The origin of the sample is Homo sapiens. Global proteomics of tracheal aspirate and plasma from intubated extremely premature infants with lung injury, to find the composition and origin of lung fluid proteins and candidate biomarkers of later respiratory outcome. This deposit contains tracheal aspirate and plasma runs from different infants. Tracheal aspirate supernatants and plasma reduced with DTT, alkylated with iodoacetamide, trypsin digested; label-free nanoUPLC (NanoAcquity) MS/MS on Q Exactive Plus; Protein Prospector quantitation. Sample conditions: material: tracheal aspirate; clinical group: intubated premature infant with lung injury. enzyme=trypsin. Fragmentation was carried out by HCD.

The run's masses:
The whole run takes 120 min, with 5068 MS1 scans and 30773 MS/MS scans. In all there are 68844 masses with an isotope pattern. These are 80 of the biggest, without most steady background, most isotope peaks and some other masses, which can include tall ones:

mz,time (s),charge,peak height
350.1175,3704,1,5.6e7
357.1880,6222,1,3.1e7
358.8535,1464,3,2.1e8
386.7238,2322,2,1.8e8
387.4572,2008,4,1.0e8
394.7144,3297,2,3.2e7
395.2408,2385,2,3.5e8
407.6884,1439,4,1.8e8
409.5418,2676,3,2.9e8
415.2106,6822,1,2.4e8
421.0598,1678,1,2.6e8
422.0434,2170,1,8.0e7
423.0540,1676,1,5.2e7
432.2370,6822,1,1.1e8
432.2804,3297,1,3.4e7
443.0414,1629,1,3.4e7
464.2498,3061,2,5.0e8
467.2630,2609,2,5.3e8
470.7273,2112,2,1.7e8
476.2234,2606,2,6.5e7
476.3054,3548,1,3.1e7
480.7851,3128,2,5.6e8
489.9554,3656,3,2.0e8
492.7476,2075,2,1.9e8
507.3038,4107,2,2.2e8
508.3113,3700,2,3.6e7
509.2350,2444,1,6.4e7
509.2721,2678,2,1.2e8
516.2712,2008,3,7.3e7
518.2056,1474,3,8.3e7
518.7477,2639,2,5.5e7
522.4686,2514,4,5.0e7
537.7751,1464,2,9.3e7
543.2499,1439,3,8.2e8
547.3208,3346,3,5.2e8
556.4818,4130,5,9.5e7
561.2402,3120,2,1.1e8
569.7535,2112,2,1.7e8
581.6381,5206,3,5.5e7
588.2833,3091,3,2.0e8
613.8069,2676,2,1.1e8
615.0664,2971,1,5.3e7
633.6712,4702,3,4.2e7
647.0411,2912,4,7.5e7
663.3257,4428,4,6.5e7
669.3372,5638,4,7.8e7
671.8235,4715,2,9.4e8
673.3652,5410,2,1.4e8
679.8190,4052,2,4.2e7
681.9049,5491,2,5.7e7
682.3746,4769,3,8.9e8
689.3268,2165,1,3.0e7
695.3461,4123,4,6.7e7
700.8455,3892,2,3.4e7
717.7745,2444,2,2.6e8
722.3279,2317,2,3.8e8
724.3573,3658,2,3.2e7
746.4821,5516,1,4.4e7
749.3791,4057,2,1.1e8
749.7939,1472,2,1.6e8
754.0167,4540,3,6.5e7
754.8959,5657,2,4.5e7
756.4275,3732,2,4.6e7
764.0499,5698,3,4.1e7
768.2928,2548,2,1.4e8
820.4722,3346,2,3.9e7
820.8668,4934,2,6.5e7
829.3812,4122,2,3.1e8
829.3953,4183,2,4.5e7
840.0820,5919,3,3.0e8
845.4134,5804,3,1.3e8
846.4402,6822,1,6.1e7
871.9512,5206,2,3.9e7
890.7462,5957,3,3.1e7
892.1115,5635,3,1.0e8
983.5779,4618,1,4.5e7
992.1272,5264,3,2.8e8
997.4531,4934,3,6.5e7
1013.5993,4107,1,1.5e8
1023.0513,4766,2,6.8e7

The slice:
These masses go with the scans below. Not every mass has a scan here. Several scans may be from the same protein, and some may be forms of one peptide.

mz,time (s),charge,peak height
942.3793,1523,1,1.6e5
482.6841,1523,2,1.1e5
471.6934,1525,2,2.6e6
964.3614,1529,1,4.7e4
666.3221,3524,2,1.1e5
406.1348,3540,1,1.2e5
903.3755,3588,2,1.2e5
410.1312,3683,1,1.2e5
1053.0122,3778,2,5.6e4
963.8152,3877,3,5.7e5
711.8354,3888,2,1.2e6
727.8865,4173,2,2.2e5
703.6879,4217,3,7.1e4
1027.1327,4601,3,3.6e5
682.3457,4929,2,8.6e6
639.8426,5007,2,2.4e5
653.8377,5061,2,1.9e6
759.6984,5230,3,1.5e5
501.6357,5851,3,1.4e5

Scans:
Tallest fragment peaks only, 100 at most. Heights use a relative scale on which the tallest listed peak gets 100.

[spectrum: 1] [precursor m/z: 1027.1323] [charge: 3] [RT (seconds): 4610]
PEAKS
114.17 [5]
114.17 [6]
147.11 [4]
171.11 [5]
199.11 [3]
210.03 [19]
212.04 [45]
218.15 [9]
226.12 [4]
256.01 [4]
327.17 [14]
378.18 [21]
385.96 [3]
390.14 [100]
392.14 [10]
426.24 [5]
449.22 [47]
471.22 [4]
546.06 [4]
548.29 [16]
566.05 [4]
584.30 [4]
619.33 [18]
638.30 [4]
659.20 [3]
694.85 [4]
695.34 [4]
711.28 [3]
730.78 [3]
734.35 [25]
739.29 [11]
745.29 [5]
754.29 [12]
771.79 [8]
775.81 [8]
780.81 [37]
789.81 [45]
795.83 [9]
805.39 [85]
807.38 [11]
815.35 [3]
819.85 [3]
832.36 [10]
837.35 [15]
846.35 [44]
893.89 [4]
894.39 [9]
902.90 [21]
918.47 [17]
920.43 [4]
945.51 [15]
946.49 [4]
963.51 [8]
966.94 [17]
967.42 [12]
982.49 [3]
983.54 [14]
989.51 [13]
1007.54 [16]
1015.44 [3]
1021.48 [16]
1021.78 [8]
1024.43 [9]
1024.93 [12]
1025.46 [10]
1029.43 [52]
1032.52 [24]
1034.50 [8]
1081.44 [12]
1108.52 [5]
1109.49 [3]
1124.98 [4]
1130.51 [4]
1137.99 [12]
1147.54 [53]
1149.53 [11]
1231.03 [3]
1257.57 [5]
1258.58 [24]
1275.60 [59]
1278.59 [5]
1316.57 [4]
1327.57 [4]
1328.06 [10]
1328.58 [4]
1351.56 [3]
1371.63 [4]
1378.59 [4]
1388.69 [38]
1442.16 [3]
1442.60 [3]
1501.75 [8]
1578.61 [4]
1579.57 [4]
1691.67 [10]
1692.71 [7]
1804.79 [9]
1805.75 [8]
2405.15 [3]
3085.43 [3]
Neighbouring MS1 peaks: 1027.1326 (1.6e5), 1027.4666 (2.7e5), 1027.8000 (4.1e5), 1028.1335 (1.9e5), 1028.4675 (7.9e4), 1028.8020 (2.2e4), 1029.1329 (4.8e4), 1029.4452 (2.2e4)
Marked peaks: nothing assigned
Top hit: unknown

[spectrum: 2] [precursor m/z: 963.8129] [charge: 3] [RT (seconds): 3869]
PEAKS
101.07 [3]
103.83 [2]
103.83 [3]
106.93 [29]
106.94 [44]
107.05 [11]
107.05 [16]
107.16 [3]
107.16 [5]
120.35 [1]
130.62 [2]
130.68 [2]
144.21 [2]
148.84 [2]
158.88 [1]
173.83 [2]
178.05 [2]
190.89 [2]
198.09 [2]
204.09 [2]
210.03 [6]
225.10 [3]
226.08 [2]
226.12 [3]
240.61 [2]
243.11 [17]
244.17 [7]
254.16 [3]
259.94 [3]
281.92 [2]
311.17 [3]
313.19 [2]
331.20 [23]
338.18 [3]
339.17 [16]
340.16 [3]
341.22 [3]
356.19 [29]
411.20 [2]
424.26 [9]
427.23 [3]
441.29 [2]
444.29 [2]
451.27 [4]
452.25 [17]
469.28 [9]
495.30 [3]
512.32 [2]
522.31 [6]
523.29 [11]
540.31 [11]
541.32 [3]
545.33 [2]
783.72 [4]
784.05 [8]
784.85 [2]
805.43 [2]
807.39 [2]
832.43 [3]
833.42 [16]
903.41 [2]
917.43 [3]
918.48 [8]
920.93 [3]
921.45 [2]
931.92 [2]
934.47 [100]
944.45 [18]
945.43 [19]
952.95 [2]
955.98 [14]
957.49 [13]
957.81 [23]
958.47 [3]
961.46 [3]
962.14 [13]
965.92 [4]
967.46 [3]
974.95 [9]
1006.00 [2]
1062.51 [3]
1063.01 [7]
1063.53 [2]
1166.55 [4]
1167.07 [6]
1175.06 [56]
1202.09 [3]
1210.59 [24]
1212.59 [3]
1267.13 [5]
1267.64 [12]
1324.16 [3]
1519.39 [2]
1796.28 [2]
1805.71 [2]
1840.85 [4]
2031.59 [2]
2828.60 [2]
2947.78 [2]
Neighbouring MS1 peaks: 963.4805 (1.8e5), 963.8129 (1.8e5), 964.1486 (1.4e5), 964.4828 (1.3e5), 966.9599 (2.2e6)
Marked peaks:
m/z 331.20: y3
m/z 444.29: y4
m/z 545.33: y5
m/z 1062.51: y19 2+
m/z 1175.06: y21 2+
m/z 1210.59: y22 2+
m/z 1267.13: y23 2+
m/z 243.11: b2
m/z 356.19: b3
m/z 469.28: b4
m/z 540.31: b5
m/z 313.19: y3-H2O
m/z 961.46: y17-NH3 2+
m/z 1166.55: y21-NH3 2+
m/z 1202.09: y22-NH3 2+
m/z 225.10: b2-H2O
m/z 226.08: b2-NH3
m/z 338.18: b3-H2O
m/z 339.17: b3-NH3
m/z 451.27: b4-H2O
m/z 452.25: b4-NH3
m/z 522.31: b5-H2O
m/z 523.29: b5-NH3
m/z 101.07: a1
m/z 512.32: a5
m/z 957.49: precursor-H2O 3+
m/z 957.81: precursor-NH3 3+
m/z 340.16: int PQN
m/z 341.22: int NLL
m/z 411.20: int APQN
m/z 1063.01: y19 2+ isotope
m/z 1267.64: y23 2+ isotope
Top hit: QNLLAPQNAVSSEETNDFKQETLPSK via the M+1 peak
Est. probability: 85%
Protein: Osteopontin (SPP1, P10451)

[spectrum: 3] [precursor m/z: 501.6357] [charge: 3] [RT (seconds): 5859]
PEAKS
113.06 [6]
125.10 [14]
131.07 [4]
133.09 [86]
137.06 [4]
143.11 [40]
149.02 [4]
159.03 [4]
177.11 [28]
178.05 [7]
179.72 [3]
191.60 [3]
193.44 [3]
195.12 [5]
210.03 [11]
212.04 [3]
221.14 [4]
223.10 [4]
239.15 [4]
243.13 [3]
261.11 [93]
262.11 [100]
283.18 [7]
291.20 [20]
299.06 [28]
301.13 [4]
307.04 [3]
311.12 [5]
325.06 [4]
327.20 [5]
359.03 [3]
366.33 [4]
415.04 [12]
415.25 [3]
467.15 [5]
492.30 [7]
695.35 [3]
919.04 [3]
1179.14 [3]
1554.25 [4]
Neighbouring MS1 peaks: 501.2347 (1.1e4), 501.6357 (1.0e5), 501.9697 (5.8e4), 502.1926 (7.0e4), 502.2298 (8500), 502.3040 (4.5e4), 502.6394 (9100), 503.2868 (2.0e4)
Marked peaks: nothing assigned
Top hit: none found

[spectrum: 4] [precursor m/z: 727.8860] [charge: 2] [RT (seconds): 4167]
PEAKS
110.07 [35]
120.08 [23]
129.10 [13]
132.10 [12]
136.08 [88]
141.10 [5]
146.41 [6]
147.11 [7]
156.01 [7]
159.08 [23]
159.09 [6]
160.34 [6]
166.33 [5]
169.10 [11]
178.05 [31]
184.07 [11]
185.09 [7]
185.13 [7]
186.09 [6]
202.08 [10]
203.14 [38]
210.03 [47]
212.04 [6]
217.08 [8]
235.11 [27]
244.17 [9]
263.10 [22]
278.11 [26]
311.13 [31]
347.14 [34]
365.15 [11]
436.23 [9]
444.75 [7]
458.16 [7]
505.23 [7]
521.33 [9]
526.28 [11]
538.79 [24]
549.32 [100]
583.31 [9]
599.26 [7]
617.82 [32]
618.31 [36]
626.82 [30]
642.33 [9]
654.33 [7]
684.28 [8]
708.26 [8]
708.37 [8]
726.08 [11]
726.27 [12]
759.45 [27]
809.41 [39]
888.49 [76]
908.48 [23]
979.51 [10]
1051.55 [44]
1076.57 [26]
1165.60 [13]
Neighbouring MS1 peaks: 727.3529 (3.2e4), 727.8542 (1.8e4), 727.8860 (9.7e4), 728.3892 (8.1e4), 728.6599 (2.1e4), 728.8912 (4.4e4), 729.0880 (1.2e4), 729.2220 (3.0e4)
Marked peaks:
m/z 132.10: y1
m/z 203.14: y2
m/z 809.41: y7
m/z 185.13: b2
m/z 436.23: b4
m/z 549.32: b5
m/z 759.45: b7
m/z 888.49: b8
m/z 444.75: b8 2+
m/z 1051.55: b9
m/z 526.28: b9 2+
m/z 1165.60: b10
m/z 583.31: b10 2+
m/z 626.82: b11 2+
m/z 617.82: b11-H2O 2+
m/z 618.31: b11-NH3 2+
m/z 159.08: int SA
m/z 184.07: int NS-H2O
m/z 202.08: int NS
m/z 278.11: int YN
m/z 347.14: int YNS-H2O
m/z 365.15: int YNS
m/z 110.07: imm. H
m/z 136.08: imm. Y
Top hit: ALNHLPLEYNSAL
Est. probability: 99%
Protein: Complement component C6 (C6, P13671)

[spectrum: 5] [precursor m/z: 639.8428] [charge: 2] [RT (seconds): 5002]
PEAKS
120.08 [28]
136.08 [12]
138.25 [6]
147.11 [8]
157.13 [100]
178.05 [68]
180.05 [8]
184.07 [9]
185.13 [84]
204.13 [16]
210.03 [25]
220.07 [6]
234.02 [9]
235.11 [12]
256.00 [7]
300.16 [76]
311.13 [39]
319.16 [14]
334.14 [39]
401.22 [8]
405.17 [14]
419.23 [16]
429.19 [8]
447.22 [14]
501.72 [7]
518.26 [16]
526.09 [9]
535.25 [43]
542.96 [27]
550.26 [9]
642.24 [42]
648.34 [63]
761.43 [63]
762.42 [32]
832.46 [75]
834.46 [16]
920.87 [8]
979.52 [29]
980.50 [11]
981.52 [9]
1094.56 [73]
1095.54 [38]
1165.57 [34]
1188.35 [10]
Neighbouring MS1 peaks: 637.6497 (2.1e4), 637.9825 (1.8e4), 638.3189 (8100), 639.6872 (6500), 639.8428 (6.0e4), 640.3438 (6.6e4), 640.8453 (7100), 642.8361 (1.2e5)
Marked peaks:
m/z 147.11: y1
m/z 204.13: y2
m/z 319.16: y3
m/z 535.25: y5
m/z 648.34: y6
m/z 761.43: y7
m/z 832.46: y8
m/z 979.52: y9
m/z 1094.56: y10
m/z 185.13: b2
m/z 300.16: b3
m/z 447.22: b4
m/z 518.26: b5
m/z 157.13: a2
m/z 419.23: a4
m/z 334.14: int ADF
m/z 401.22: int ALLC
m/z 405.17: int ADFA
m/z 120.08: imm. F
Top hit: LADFALLCLDGK
Est. probability: 99%
Protein: Lactotransferrin (LTF, P02788)

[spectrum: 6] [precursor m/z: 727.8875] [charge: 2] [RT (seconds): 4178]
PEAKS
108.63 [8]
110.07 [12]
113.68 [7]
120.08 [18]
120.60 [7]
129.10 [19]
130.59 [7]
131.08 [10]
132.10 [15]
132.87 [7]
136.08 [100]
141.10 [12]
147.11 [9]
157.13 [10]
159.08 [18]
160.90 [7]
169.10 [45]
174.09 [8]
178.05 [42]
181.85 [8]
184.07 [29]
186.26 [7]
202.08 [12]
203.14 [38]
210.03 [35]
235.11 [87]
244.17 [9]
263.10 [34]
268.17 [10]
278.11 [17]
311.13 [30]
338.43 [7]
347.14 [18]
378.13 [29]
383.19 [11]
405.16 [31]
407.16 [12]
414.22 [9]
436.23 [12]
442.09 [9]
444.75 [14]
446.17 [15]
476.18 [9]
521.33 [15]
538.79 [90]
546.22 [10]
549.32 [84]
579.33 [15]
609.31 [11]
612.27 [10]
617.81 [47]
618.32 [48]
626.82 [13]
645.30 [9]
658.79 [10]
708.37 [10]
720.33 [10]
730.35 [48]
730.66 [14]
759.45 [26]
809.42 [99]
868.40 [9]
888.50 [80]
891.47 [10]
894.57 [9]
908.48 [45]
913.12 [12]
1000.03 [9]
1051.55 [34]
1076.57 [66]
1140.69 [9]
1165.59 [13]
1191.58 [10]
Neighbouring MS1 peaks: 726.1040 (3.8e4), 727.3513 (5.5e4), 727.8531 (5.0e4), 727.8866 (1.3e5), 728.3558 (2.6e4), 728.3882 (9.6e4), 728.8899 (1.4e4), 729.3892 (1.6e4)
Same precursor as scan 4 and at about the same time. Shared peaks include scan 4's b7, b8, b8 2+, b9, b10, b11 2+, y1 and y2.
Marked peaks:
m/z 132.10: y1
m/z 203.14: y2
m/z 436.23: b4
m/z 549.32: b5
m/z 759.45: b7
m/z 888.50: b8
m/z 444.75: b8 2+
m/z 1051.55: b9
m/z 1165.59: b10
m/z 626.82: b11 2+
m/z 617.81: b11-H2O 2+
m/z 157.13: a2
m/z 110.07: imm. H
m/z 136.08: imm. Y
m/z 618.32: b11-H2O 2+ isotope
Top hit: ALNHLPLEYNSAL
Est. probability: 99%
Protein: Complement component C6 (C6, P13671)

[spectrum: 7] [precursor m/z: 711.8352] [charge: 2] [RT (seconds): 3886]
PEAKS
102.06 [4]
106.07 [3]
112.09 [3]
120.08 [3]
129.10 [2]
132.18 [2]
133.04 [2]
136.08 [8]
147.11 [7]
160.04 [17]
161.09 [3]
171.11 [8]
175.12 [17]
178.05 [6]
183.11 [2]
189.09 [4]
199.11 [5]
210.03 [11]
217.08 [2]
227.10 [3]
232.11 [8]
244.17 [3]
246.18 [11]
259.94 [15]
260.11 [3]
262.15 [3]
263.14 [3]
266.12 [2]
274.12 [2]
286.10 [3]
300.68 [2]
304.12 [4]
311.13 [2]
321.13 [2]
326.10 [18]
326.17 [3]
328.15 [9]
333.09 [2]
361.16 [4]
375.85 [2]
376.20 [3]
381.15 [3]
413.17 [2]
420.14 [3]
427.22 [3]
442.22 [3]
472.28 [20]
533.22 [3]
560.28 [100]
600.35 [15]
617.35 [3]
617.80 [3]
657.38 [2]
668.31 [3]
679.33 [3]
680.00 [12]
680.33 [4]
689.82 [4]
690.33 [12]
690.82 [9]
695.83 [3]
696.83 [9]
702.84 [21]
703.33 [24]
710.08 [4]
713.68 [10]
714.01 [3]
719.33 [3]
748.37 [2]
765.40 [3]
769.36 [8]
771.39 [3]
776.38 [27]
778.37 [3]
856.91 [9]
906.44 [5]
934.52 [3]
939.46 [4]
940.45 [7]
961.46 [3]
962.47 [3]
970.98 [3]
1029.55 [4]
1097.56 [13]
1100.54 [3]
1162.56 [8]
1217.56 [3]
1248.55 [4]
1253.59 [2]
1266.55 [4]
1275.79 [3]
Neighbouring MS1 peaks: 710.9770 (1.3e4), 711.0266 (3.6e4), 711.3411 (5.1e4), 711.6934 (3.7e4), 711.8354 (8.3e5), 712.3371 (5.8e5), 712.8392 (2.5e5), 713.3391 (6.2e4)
Marked peaks:
m/z 175.12: y1
m/z 262.15: y2
m/z 376.20: y3
m/z 934.52: y8
m/z 1097.56: y9
m/z 617.80: y10 2+
m/z 668.31: y11 2+
m/z 189.09: b2
m/z 326.10: b3
m/z 1248.55: b11
m/z 1217.56: y10-NH3
m/z 161.09: a2
m/z 702.84: precursor-H2O 2+
m/z 703.33: precursor-NH3 2+
m/z 112.09: imm. R-NH3
m/z 120.08: imm. F
m/z 136.08: imm. Y
Top hit: STDYGIFQINSR + a sodium ion in place of a proton (+21.982 Da) (site open)
Est. probability: 60%
Protein: Lysozyme C (LYZ, P61626), if the peptide is right

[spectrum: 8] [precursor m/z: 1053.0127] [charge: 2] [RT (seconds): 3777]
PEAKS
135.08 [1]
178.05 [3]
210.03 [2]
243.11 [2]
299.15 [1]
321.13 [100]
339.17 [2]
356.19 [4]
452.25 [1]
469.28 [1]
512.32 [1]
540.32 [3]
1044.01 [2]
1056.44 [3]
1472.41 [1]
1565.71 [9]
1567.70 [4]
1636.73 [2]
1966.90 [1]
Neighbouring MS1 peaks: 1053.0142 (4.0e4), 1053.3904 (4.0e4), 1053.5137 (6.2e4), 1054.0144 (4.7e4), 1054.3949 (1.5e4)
Marked peaks:
m/z 1056.44: y9
m/z 1565.71: y14
m/z 243.11: b2
m/z 356.19: b3
m/z 469.28: b4
m/z 540.32: b5
m/z 339.17: b3-NH3
m/z 452.25: b4-NH3
m/z 512.32: a5
m/z 1044.01: precursor-H2O 2+
Top hit: QNLLAPQNAVSSEETNDFK
Est. probability: 90%
Protein: Osteopontin (SPP1, P10451)

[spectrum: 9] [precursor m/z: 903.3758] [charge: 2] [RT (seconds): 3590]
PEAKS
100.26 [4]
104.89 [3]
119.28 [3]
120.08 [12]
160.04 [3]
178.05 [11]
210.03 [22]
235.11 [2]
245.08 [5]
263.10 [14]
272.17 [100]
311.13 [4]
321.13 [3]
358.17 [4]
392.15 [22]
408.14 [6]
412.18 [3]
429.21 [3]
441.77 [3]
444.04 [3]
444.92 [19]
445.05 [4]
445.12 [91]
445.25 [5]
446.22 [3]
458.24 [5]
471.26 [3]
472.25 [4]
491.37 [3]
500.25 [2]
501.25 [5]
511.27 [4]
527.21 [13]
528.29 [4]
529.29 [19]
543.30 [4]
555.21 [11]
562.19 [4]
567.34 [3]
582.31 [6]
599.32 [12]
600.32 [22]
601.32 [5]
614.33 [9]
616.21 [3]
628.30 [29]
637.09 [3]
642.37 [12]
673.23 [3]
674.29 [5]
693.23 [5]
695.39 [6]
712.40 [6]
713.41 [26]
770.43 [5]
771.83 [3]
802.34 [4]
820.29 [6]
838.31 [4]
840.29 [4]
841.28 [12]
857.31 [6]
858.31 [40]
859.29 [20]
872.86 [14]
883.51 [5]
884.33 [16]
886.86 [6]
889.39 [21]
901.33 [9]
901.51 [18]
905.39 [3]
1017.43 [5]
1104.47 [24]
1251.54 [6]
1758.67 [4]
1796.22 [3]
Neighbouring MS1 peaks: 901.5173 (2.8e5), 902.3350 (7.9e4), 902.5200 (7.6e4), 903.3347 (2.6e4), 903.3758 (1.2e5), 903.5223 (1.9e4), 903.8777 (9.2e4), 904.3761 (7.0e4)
Marked peaks:
m/z 272.17: y2
m/z 628.30: y6
m/z 802.34: y8
m/z 889.39: y9
m/z 1017.43: y10
m/z 1104.47: y11
m/z 1251.54: y12
m/z 263.10: b2
m/z 392.15: b3
m/z 555.21: b4
m/z 235.11: a2
m/z 527.21: a4
m/z 408.14: int DEY
m/z 120.08: imm. F
Top hit: FDEYFSQSCAPGSDPR
Est. probability: 99%
Protein: Lactotransferrin (LTF, P02788)

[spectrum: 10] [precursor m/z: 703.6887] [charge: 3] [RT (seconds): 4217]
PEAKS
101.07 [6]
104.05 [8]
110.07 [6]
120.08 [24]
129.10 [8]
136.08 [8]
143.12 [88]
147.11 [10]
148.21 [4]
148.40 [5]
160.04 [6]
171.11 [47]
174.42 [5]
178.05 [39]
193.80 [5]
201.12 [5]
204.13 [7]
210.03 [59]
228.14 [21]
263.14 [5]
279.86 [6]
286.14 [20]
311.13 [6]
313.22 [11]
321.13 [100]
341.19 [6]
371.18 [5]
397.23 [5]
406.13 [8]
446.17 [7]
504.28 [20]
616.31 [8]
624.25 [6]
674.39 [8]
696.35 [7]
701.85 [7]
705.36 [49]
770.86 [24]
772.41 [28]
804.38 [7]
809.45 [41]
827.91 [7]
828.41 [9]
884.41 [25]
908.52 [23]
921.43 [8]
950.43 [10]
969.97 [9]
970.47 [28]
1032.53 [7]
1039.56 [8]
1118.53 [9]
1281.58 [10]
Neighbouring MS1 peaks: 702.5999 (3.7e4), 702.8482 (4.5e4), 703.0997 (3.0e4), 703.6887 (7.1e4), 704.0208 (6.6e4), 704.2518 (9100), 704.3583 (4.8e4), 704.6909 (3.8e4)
Marked peaks:
m/z 147.11: y1
m/z 204.13: y2
m/z 341.19: y3
m/z 616.31: y5
m/z 772.41: y7
m/z 1118.53: y10
m/z 1281.58: y11
m/z 770.86: y14 2+
m/z 969.97: y18 2+
m/z 171.11: b2
m/z 228.14: b3
m/z 129.10: y1-H2O
m/z 143.12: a2
m/z 286.14: int GID
m/z 101.07: imm. Q
m/z 110.07: imm. H
m/z 120.08: imm. F
m/z 136.08: imm. Y
Top hit: AVGIDLGTTYSC[Carbamidomethyl]VGVFQHGK
Est. probability: 99%
Protein: Heat shock cognate 71 kDa protein (HSPA8, P11142)

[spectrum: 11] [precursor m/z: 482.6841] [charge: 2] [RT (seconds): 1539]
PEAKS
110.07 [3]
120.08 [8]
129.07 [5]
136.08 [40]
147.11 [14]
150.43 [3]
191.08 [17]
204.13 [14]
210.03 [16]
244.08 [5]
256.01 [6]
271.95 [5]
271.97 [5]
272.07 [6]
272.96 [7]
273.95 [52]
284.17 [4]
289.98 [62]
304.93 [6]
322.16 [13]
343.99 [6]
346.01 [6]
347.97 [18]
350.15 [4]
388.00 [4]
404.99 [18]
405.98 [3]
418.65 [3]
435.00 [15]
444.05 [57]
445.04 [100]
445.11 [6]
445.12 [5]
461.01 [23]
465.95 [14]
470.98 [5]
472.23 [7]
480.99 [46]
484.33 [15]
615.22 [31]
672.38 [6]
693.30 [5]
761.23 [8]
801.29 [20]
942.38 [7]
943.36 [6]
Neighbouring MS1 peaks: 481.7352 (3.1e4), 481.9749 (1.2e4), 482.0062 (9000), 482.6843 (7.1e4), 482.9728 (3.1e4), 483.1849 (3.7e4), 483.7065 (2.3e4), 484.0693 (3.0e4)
Marked peaks:
m/z 147.11: y1
m/z 204.13: y2
m/z 615.22: y5
m/z 801.29: y6
m/z 350.15: b2
m/z 761.23: b5
m/z 322.16: a2
m/z 136.08: imm. Y
Top hit: YWC[Carbamidomethyl]NDGK plus a sodium ion in place of a proton (+21.982 Da), site not determined
Est. probability: 90%
Protein: Lysozyme C (LYZ, P61626)

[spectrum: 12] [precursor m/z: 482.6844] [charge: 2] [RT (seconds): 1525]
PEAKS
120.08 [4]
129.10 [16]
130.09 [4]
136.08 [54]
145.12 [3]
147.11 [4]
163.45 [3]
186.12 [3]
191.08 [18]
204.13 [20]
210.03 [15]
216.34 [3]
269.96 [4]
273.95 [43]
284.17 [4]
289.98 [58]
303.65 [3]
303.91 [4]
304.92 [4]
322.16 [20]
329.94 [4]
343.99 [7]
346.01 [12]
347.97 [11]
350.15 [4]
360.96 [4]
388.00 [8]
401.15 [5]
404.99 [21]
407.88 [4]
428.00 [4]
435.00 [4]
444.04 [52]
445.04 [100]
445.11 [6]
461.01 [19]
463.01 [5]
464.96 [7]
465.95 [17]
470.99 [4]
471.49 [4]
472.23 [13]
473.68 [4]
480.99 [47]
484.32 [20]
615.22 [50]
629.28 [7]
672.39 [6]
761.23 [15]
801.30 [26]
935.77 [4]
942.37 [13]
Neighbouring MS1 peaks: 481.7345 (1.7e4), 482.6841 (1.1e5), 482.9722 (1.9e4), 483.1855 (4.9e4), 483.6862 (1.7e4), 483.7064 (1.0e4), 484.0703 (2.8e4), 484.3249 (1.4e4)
The same precursor as scan 11 and at about the same time. Shared peaks include that scan's b2, b5, y1, y2, y5 and y6.
Marked peaks:
m/z 147.11: y1
m/z 204.13: y2
m/z 615.22: y5
m/z 801.30: y6
m/z 401.15: y6 2+
m/z 350.15: b2
m/z 761.23: b5
m/z 129.10: y1-H2O
m/z 130.09: y1-NH3
m/z 186.12: y2-H2O
m/z 322.16: a2
m/z 473.68: precursor-H2O 2+
m/z 136.08: imm. Y
Top hit: YWC[Carbamidomethyl]NDGK and a sodium ion in place of a proton (+21.982 Da), position not fixed by the fragments
Est. probability: 90%
Protein: Lysozyme C (LYZ, P61626)

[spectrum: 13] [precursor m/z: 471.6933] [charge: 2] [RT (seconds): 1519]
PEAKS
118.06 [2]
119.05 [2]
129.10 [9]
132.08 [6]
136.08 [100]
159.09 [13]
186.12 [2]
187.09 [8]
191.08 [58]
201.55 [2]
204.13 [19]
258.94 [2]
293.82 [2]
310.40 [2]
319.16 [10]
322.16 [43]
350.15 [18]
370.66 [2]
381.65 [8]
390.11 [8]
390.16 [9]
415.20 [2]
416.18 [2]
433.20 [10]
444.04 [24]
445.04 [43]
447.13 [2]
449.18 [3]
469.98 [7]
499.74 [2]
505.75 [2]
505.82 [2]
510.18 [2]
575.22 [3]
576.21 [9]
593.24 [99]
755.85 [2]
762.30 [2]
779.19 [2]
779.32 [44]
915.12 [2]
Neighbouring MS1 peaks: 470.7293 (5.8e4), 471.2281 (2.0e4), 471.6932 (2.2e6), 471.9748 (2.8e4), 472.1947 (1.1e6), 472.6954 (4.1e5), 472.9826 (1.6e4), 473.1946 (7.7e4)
Against scan 11, the neutral mass is about 21.98 Da lighter. The peaks in common include that scan's b2 and y2. Moved by the same mass: that scan's y5 to 593.24, y6 to 779.32.
Marked peaks:
m/z 204.13: y2
m/z 319.16: y3
m/z 433.20: y4
m/z 593.24: y5
m/z 779.32: y6
m/z 390.16: y6 2+
m/z 350.15: b2
m/z 510.18: b3
m/z 129.10: y1-H2O
m/z 186.12: y2-H2O
m/z 415.20: y4-H2O
m/z 416.18: y4-NH3
m/z 575.22: y5-H2O
m/z 576.21: y5-NH3
m/z 381.65: y6-NH3 2+
m/z 322.16: a2
m/z 390.11: int C[Carbamidomethyl]ND
m/z 447.13: int C[Carbamidomethyl]NDG
m/z 136.08: imm. Y
m/z 159.09: imm. W
Top hit: YWC[Carbamidomethyl]NDGK
Est. probability: 99%
Protein: Lysozyme C (LYZ, P61626)

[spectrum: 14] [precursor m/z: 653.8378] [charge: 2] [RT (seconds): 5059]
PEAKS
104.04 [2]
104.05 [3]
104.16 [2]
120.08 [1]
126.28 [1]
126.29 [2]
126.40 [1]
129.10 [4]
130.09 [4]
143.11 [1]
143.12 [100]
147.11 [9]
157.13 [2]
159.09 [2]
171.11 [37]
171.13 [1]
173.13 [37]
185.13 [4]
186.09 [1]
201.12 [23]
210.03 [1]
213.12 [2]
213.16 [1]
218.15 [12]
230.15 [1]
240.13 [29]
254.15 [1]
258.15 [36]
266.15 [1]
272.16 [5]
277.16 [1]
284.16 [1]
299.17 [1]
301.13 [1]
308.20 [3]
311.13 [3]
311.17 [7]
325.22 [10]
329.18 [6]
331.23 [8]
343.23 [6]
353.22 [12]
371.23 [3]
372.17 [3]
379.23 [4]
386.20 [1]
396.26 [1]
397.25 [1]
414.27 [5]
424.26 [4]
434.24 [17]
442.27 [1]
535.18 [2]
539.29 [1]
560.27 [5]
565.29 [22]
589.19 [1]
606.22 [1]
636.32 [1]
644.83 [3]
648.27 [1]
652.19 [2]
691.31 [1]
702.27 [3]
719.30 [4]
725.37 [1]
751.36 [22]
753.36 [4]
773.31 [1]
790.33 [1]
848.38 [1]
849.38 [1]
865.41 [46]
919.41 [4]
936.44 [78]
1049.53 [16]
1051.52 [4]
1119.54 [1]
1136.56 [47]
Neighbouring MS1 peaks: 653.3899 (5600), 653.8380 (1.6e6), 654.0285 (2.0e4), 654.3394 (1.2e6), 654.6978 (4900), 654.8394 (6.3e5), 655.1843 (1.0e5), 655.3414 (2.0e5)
Marked peaks:
m/z 147.11: y1
m/z 218.15: y2
m/z 331.23: y3
m/z 434.24: y4
m/z 565.29: y5
m/z 751.36: y6
m/z 865.41: y7
m/z 936.44: y8
m/z 1049.53: y9
m/z 1136.56: y10
m/z 171.11: b2
m/z 258.15: b3
m/z 371.23: b4
m/z 442.27: b5
m/z 129.10: y1-H2O
m/z 130.09: y1-NH3
m/z 201.12: y2-NH3
m/z 848.38: y7-NH3
m/z 919.41: y8-NH3
m/z 1119.54: y10-NH3
m/z 560.27: y10-NH3 2+
m/z 240.13: b3-H2O
m/z 353.22: b4-H2O
m/z 424.26: b5-H2O
m/z 539.29: b6-NH3
m/z 725.37: b7-NH3
m/z 143.12: a2
m/z 230.15: a3
m/z 343.23: a4
m/z 414.27: a5
m/z 644.83: precursor-H2O 2+
m/z 157.13: int LA-CO
m/z 185.13: int LA
m/z 186.09: int AN
m/z 254.15: int SLA-H2O
m/z 272.16: int SLA
m/z 299.17: int LAN
m/z 301.13: int NW
m/z 372.17: int ANW
m/z 386.20: int SLAN
m/z 104.05: imm. M
m/z 159.09: imm. W
Top hit: GISLANWMCLAK
Est. probability: 99%
Protein: Lysozyme C (LYZ, P61626)

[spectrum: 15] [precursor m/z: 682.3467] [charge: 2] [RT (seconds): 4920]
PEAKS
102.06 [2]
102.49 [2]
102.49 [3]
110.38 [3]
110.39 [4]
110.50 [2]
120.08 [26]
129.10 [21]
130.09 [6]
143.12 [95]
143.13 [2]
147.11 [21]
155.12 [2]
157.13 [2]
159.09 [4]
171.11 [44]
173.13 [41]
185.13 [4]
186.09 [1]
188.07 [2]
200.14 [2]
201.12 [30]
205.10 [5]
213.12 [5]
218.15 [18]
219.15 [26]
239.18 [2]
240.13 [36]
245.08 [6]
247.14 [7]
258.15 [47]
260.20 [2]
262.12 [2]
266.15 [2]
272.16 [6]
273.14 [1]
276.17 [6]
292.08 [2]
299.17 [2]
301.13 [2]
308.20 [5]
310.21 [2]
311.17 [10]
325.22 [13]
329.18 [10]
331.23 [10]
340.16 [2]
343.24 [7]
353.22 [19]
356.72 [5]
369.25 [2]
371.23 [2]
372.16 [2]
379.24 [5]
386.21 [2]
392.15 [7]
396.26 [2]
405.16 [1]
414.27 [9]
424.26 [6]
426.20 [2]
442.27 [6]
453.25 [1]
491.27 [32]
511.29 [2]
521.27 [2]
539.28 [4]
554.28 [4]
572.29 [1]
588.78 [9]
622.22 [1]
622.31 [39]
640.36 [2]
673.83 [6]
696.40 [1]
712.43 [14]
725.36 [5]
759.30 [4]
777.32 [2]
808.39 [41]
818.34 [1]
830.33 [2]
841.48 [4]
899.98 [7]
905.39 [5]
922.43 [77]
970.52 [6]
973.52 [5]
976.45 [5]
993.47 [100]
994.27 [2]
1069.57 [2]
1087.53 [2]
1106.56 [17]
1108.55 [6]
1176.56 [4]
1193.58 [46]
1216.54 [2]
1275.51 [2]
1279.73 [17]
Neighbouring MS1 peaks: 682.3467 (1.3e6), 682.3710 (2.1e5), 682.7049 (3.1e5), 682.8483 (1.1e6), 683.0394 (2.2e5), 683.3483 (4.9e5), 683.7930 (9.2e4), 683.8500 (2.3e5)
Compared with scan 14, this peptide measures about 57.02 Da heavier. The peaks in common include that scan's b2, b3, b4, b5, y1, y2 and y3. Moved by the same mass: that scan's y4 to 491.27, y5 to 622.31, y6 to 808.39, y7 to 922.43, y8 to 993.47.
Marked peaks:
m/z 147.11: y1
m/z 218.15: y2
m/z 331.23: y3
m/z 491.27: y4
m/z 622.31: y5
m/z 808.39: y6
m/z 922.43: y7
m/z 993.47: y8
m/z 1106.56: y9
m/z 1193.58: y10
m/z 171.11: b2
m/z 258.15: b3
m/z 371.23: b4
m/z 442.27: b5
m/z 129.10: y1-H2O
m/z 130.09: y1-NH3
m/z 200.14: y2-H2O
m/z 201.12: y2-NH3
m/z 1176.56: y10-NH3
m/z 588.78: y10-NH3 2+
m/z 240.13: b3-H2O
m/z 353.22: b4-H2O
m/z 424.26: b5-H2O
m/z 539.28: b6-NH3
m/z 725.36: b7-NH3
m/z 143.12: a2
m/z 343.24: a4
m/z 414.27: a5
m/z 673.83: precursor-NH3 2+
m/z 157.13: int LA-CO
m/z 185.13: int LA
m/z 186.09: int AN
m/z 272.16: int SLA
m/z 273.14: int NW-CO
m/z 292.08: int MC[Carbamidomethyl]
m/z 299.17: int LAN
m/z 301.13: int NW
m/z 372.16: int ANW
m/z 386.21: int SLAN
m/z 405.16: int MC[Carbamidomethyl]L
m/z 159.09: imm. W
Top hit: GISLANWMC[Carbamidomethyl]LAK
Est. probability: 99%
Protein: Lysozyme C (LYZ, P61626)
Probably mixed in: VFDEFKPLVEEPQNLIK (3+), giving b2 247.14, y2 260.20, y6 712.43, y7 841.48, y8 970.52, y11 1279.73

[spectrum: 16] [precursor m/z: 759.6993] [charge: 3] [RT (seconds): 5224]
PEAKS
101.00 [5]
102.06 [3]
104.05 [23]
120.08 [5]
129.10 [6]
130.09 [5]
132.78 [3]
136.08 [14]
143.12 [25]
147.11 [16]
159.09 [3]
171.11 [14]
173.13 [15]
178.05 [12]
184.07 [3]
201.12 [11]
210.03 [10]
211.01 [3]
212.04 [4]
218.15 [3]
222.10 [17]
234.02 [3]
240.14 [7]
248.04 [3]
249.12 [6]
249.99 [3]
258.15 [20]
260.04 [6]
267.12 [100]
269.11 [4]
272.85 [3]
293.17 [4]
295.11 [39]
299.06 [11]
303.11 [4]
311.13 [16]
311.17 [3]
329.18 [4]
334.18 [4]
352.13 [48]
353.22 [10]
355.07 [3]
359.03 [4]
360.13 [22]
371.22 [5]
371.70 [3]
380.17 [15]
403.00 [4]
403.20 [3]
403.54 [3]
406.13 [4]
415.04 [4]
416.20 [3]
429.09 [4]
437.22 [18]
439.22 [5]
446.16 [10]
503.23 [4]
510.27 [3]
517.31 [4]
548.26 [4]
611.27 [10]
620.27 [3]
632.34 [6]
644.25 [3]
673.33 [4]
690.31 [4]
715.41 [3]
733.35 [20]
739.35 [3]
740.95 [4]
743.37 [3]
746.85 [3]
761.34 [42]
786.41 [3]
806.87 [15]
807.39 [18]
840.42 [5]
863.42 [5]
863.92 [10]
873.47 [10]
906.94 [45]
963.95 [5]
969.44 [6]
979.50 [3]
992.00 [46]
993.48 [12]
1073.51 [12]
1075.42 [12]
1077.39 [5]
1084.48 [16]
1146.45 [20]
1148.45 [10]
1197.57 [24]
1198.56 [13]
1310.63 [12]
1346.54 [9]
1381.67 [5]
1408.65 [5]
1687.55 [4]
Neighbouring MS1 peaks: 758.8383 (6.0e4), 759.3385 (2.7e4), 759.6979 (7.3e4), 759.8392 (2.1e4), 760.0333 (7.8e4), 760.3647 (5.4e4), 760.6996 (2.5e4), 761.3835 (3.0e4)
Marked peaks:
m/z 147.11: y1
m/z 439.22: y3
m/z 611.27: y5
m/z 739.35: y6
m/z 840.42: y7
m/z 969.44: y8
m/z 1084.48: y9
m/z 1197.57: y10
m/z 1310.63: y11
m/z 1381.67: y12
m/z 806.87: y14 2+
m/z 863.42: y15 2+
m/z 906.94: y16 2+
m/z 992.00: y18 2+
m/z 1073.51: y19 2+
m/z 295.11: b2
m/z 352.13: b3
m/z 129.10: y1-H2O
m/z 130.09: y1-NH3
m/z 258.15: y2-H2O
m/z 269.11: y4-NH3 2+
m/z 746.85: y13-NH3 2+
m/z 267.12: a2
m/z 143.12: int GI-CO
m/z 171.11: int GI
m/z 173.13: int IS-CO
m/z 201.12: int IS
m/z 303.11: int CQA
m/z 334.18: int YGI
m/z 416.20: int LCQA
m/z 102.06: imm. E
m/z 104.05: imm. M
m/z 136.08: imm. Y
m/z 863.92: y15 2+ isotope
Top hit: MYGISLCQAILDETKGDYEK
Est. probability: 99%
Protein: Annexin A1 (ANXA1, P04083)

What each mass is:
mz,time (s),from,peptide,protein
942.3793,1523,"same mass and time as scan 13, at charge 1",YWC[Carbamidomethyl]NDGK,LYZ
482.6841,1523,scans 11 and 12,"YWC[Carbamidomethyl]NDGK plus a sodium ion in place of a proton (+21.982 Da), site not determined",LYZ
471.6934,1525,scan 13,YWC[Carbamidomethyl]NDGK,LYZ
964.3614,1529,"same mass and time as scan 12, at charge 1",YWC[Carbamidomethyl]NDGK + a sodium ion in place of a proton (+21.982 Da) (site open),LYZ
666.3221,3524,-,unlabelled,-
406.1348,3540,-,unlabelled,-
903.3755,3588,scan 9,FDEYFSQSCAPGSDPR,LTF
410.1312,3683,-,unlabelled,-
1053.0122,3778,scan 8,QNLLAPQNAVSSEETNDFK,SPP1
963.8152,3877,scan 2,QNLLAPQNAVSSEETNDFKQETLPSK via the M+1 peak,SPP1
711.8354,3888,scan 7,STDYGIFQINSR with a sodium ion in place of a proton (+21.982 Da); the site is not settled (uncertain),"LYZ, if the peptide is right"
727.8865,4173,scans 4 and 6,ALNHLPLEYNSAL,C6
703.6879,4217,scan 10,AVGIDLGTTYSC[Carbamidomethyl]VGVFQHGK,HSPA8
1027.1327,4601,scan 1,unlabelled,-
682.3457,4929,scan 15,GISLANWMC[Carbamidomethyl]LAK,LYZ
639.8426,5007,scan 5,LADFALLCLDGK,LTF
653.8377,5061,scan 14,GISLANWMCLAK,LYZ
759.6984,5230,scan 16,MYGISLCQAILDETKGDYEK,ANXA1
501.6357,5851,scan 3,unlabelled,-

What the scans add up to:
- Scans 2 and 8: 2 peptides of Osteopontin (SPP1, P10451). These scans cover residues 52-77 of its 314 residues.
- Scans 5 and 9: 2 peptides of Lactotransferrin (LTF, P02788). These scans cover residues 504-519 and 587-598 of its 710 residues.
- Scans 11, 12, 13, 14 and 15: 2 peptides of Lysozyme C (LYZ, P61626). These scans cover residues 40-51 and 81-87 of its 148 residues. Scan 7 may belong here too.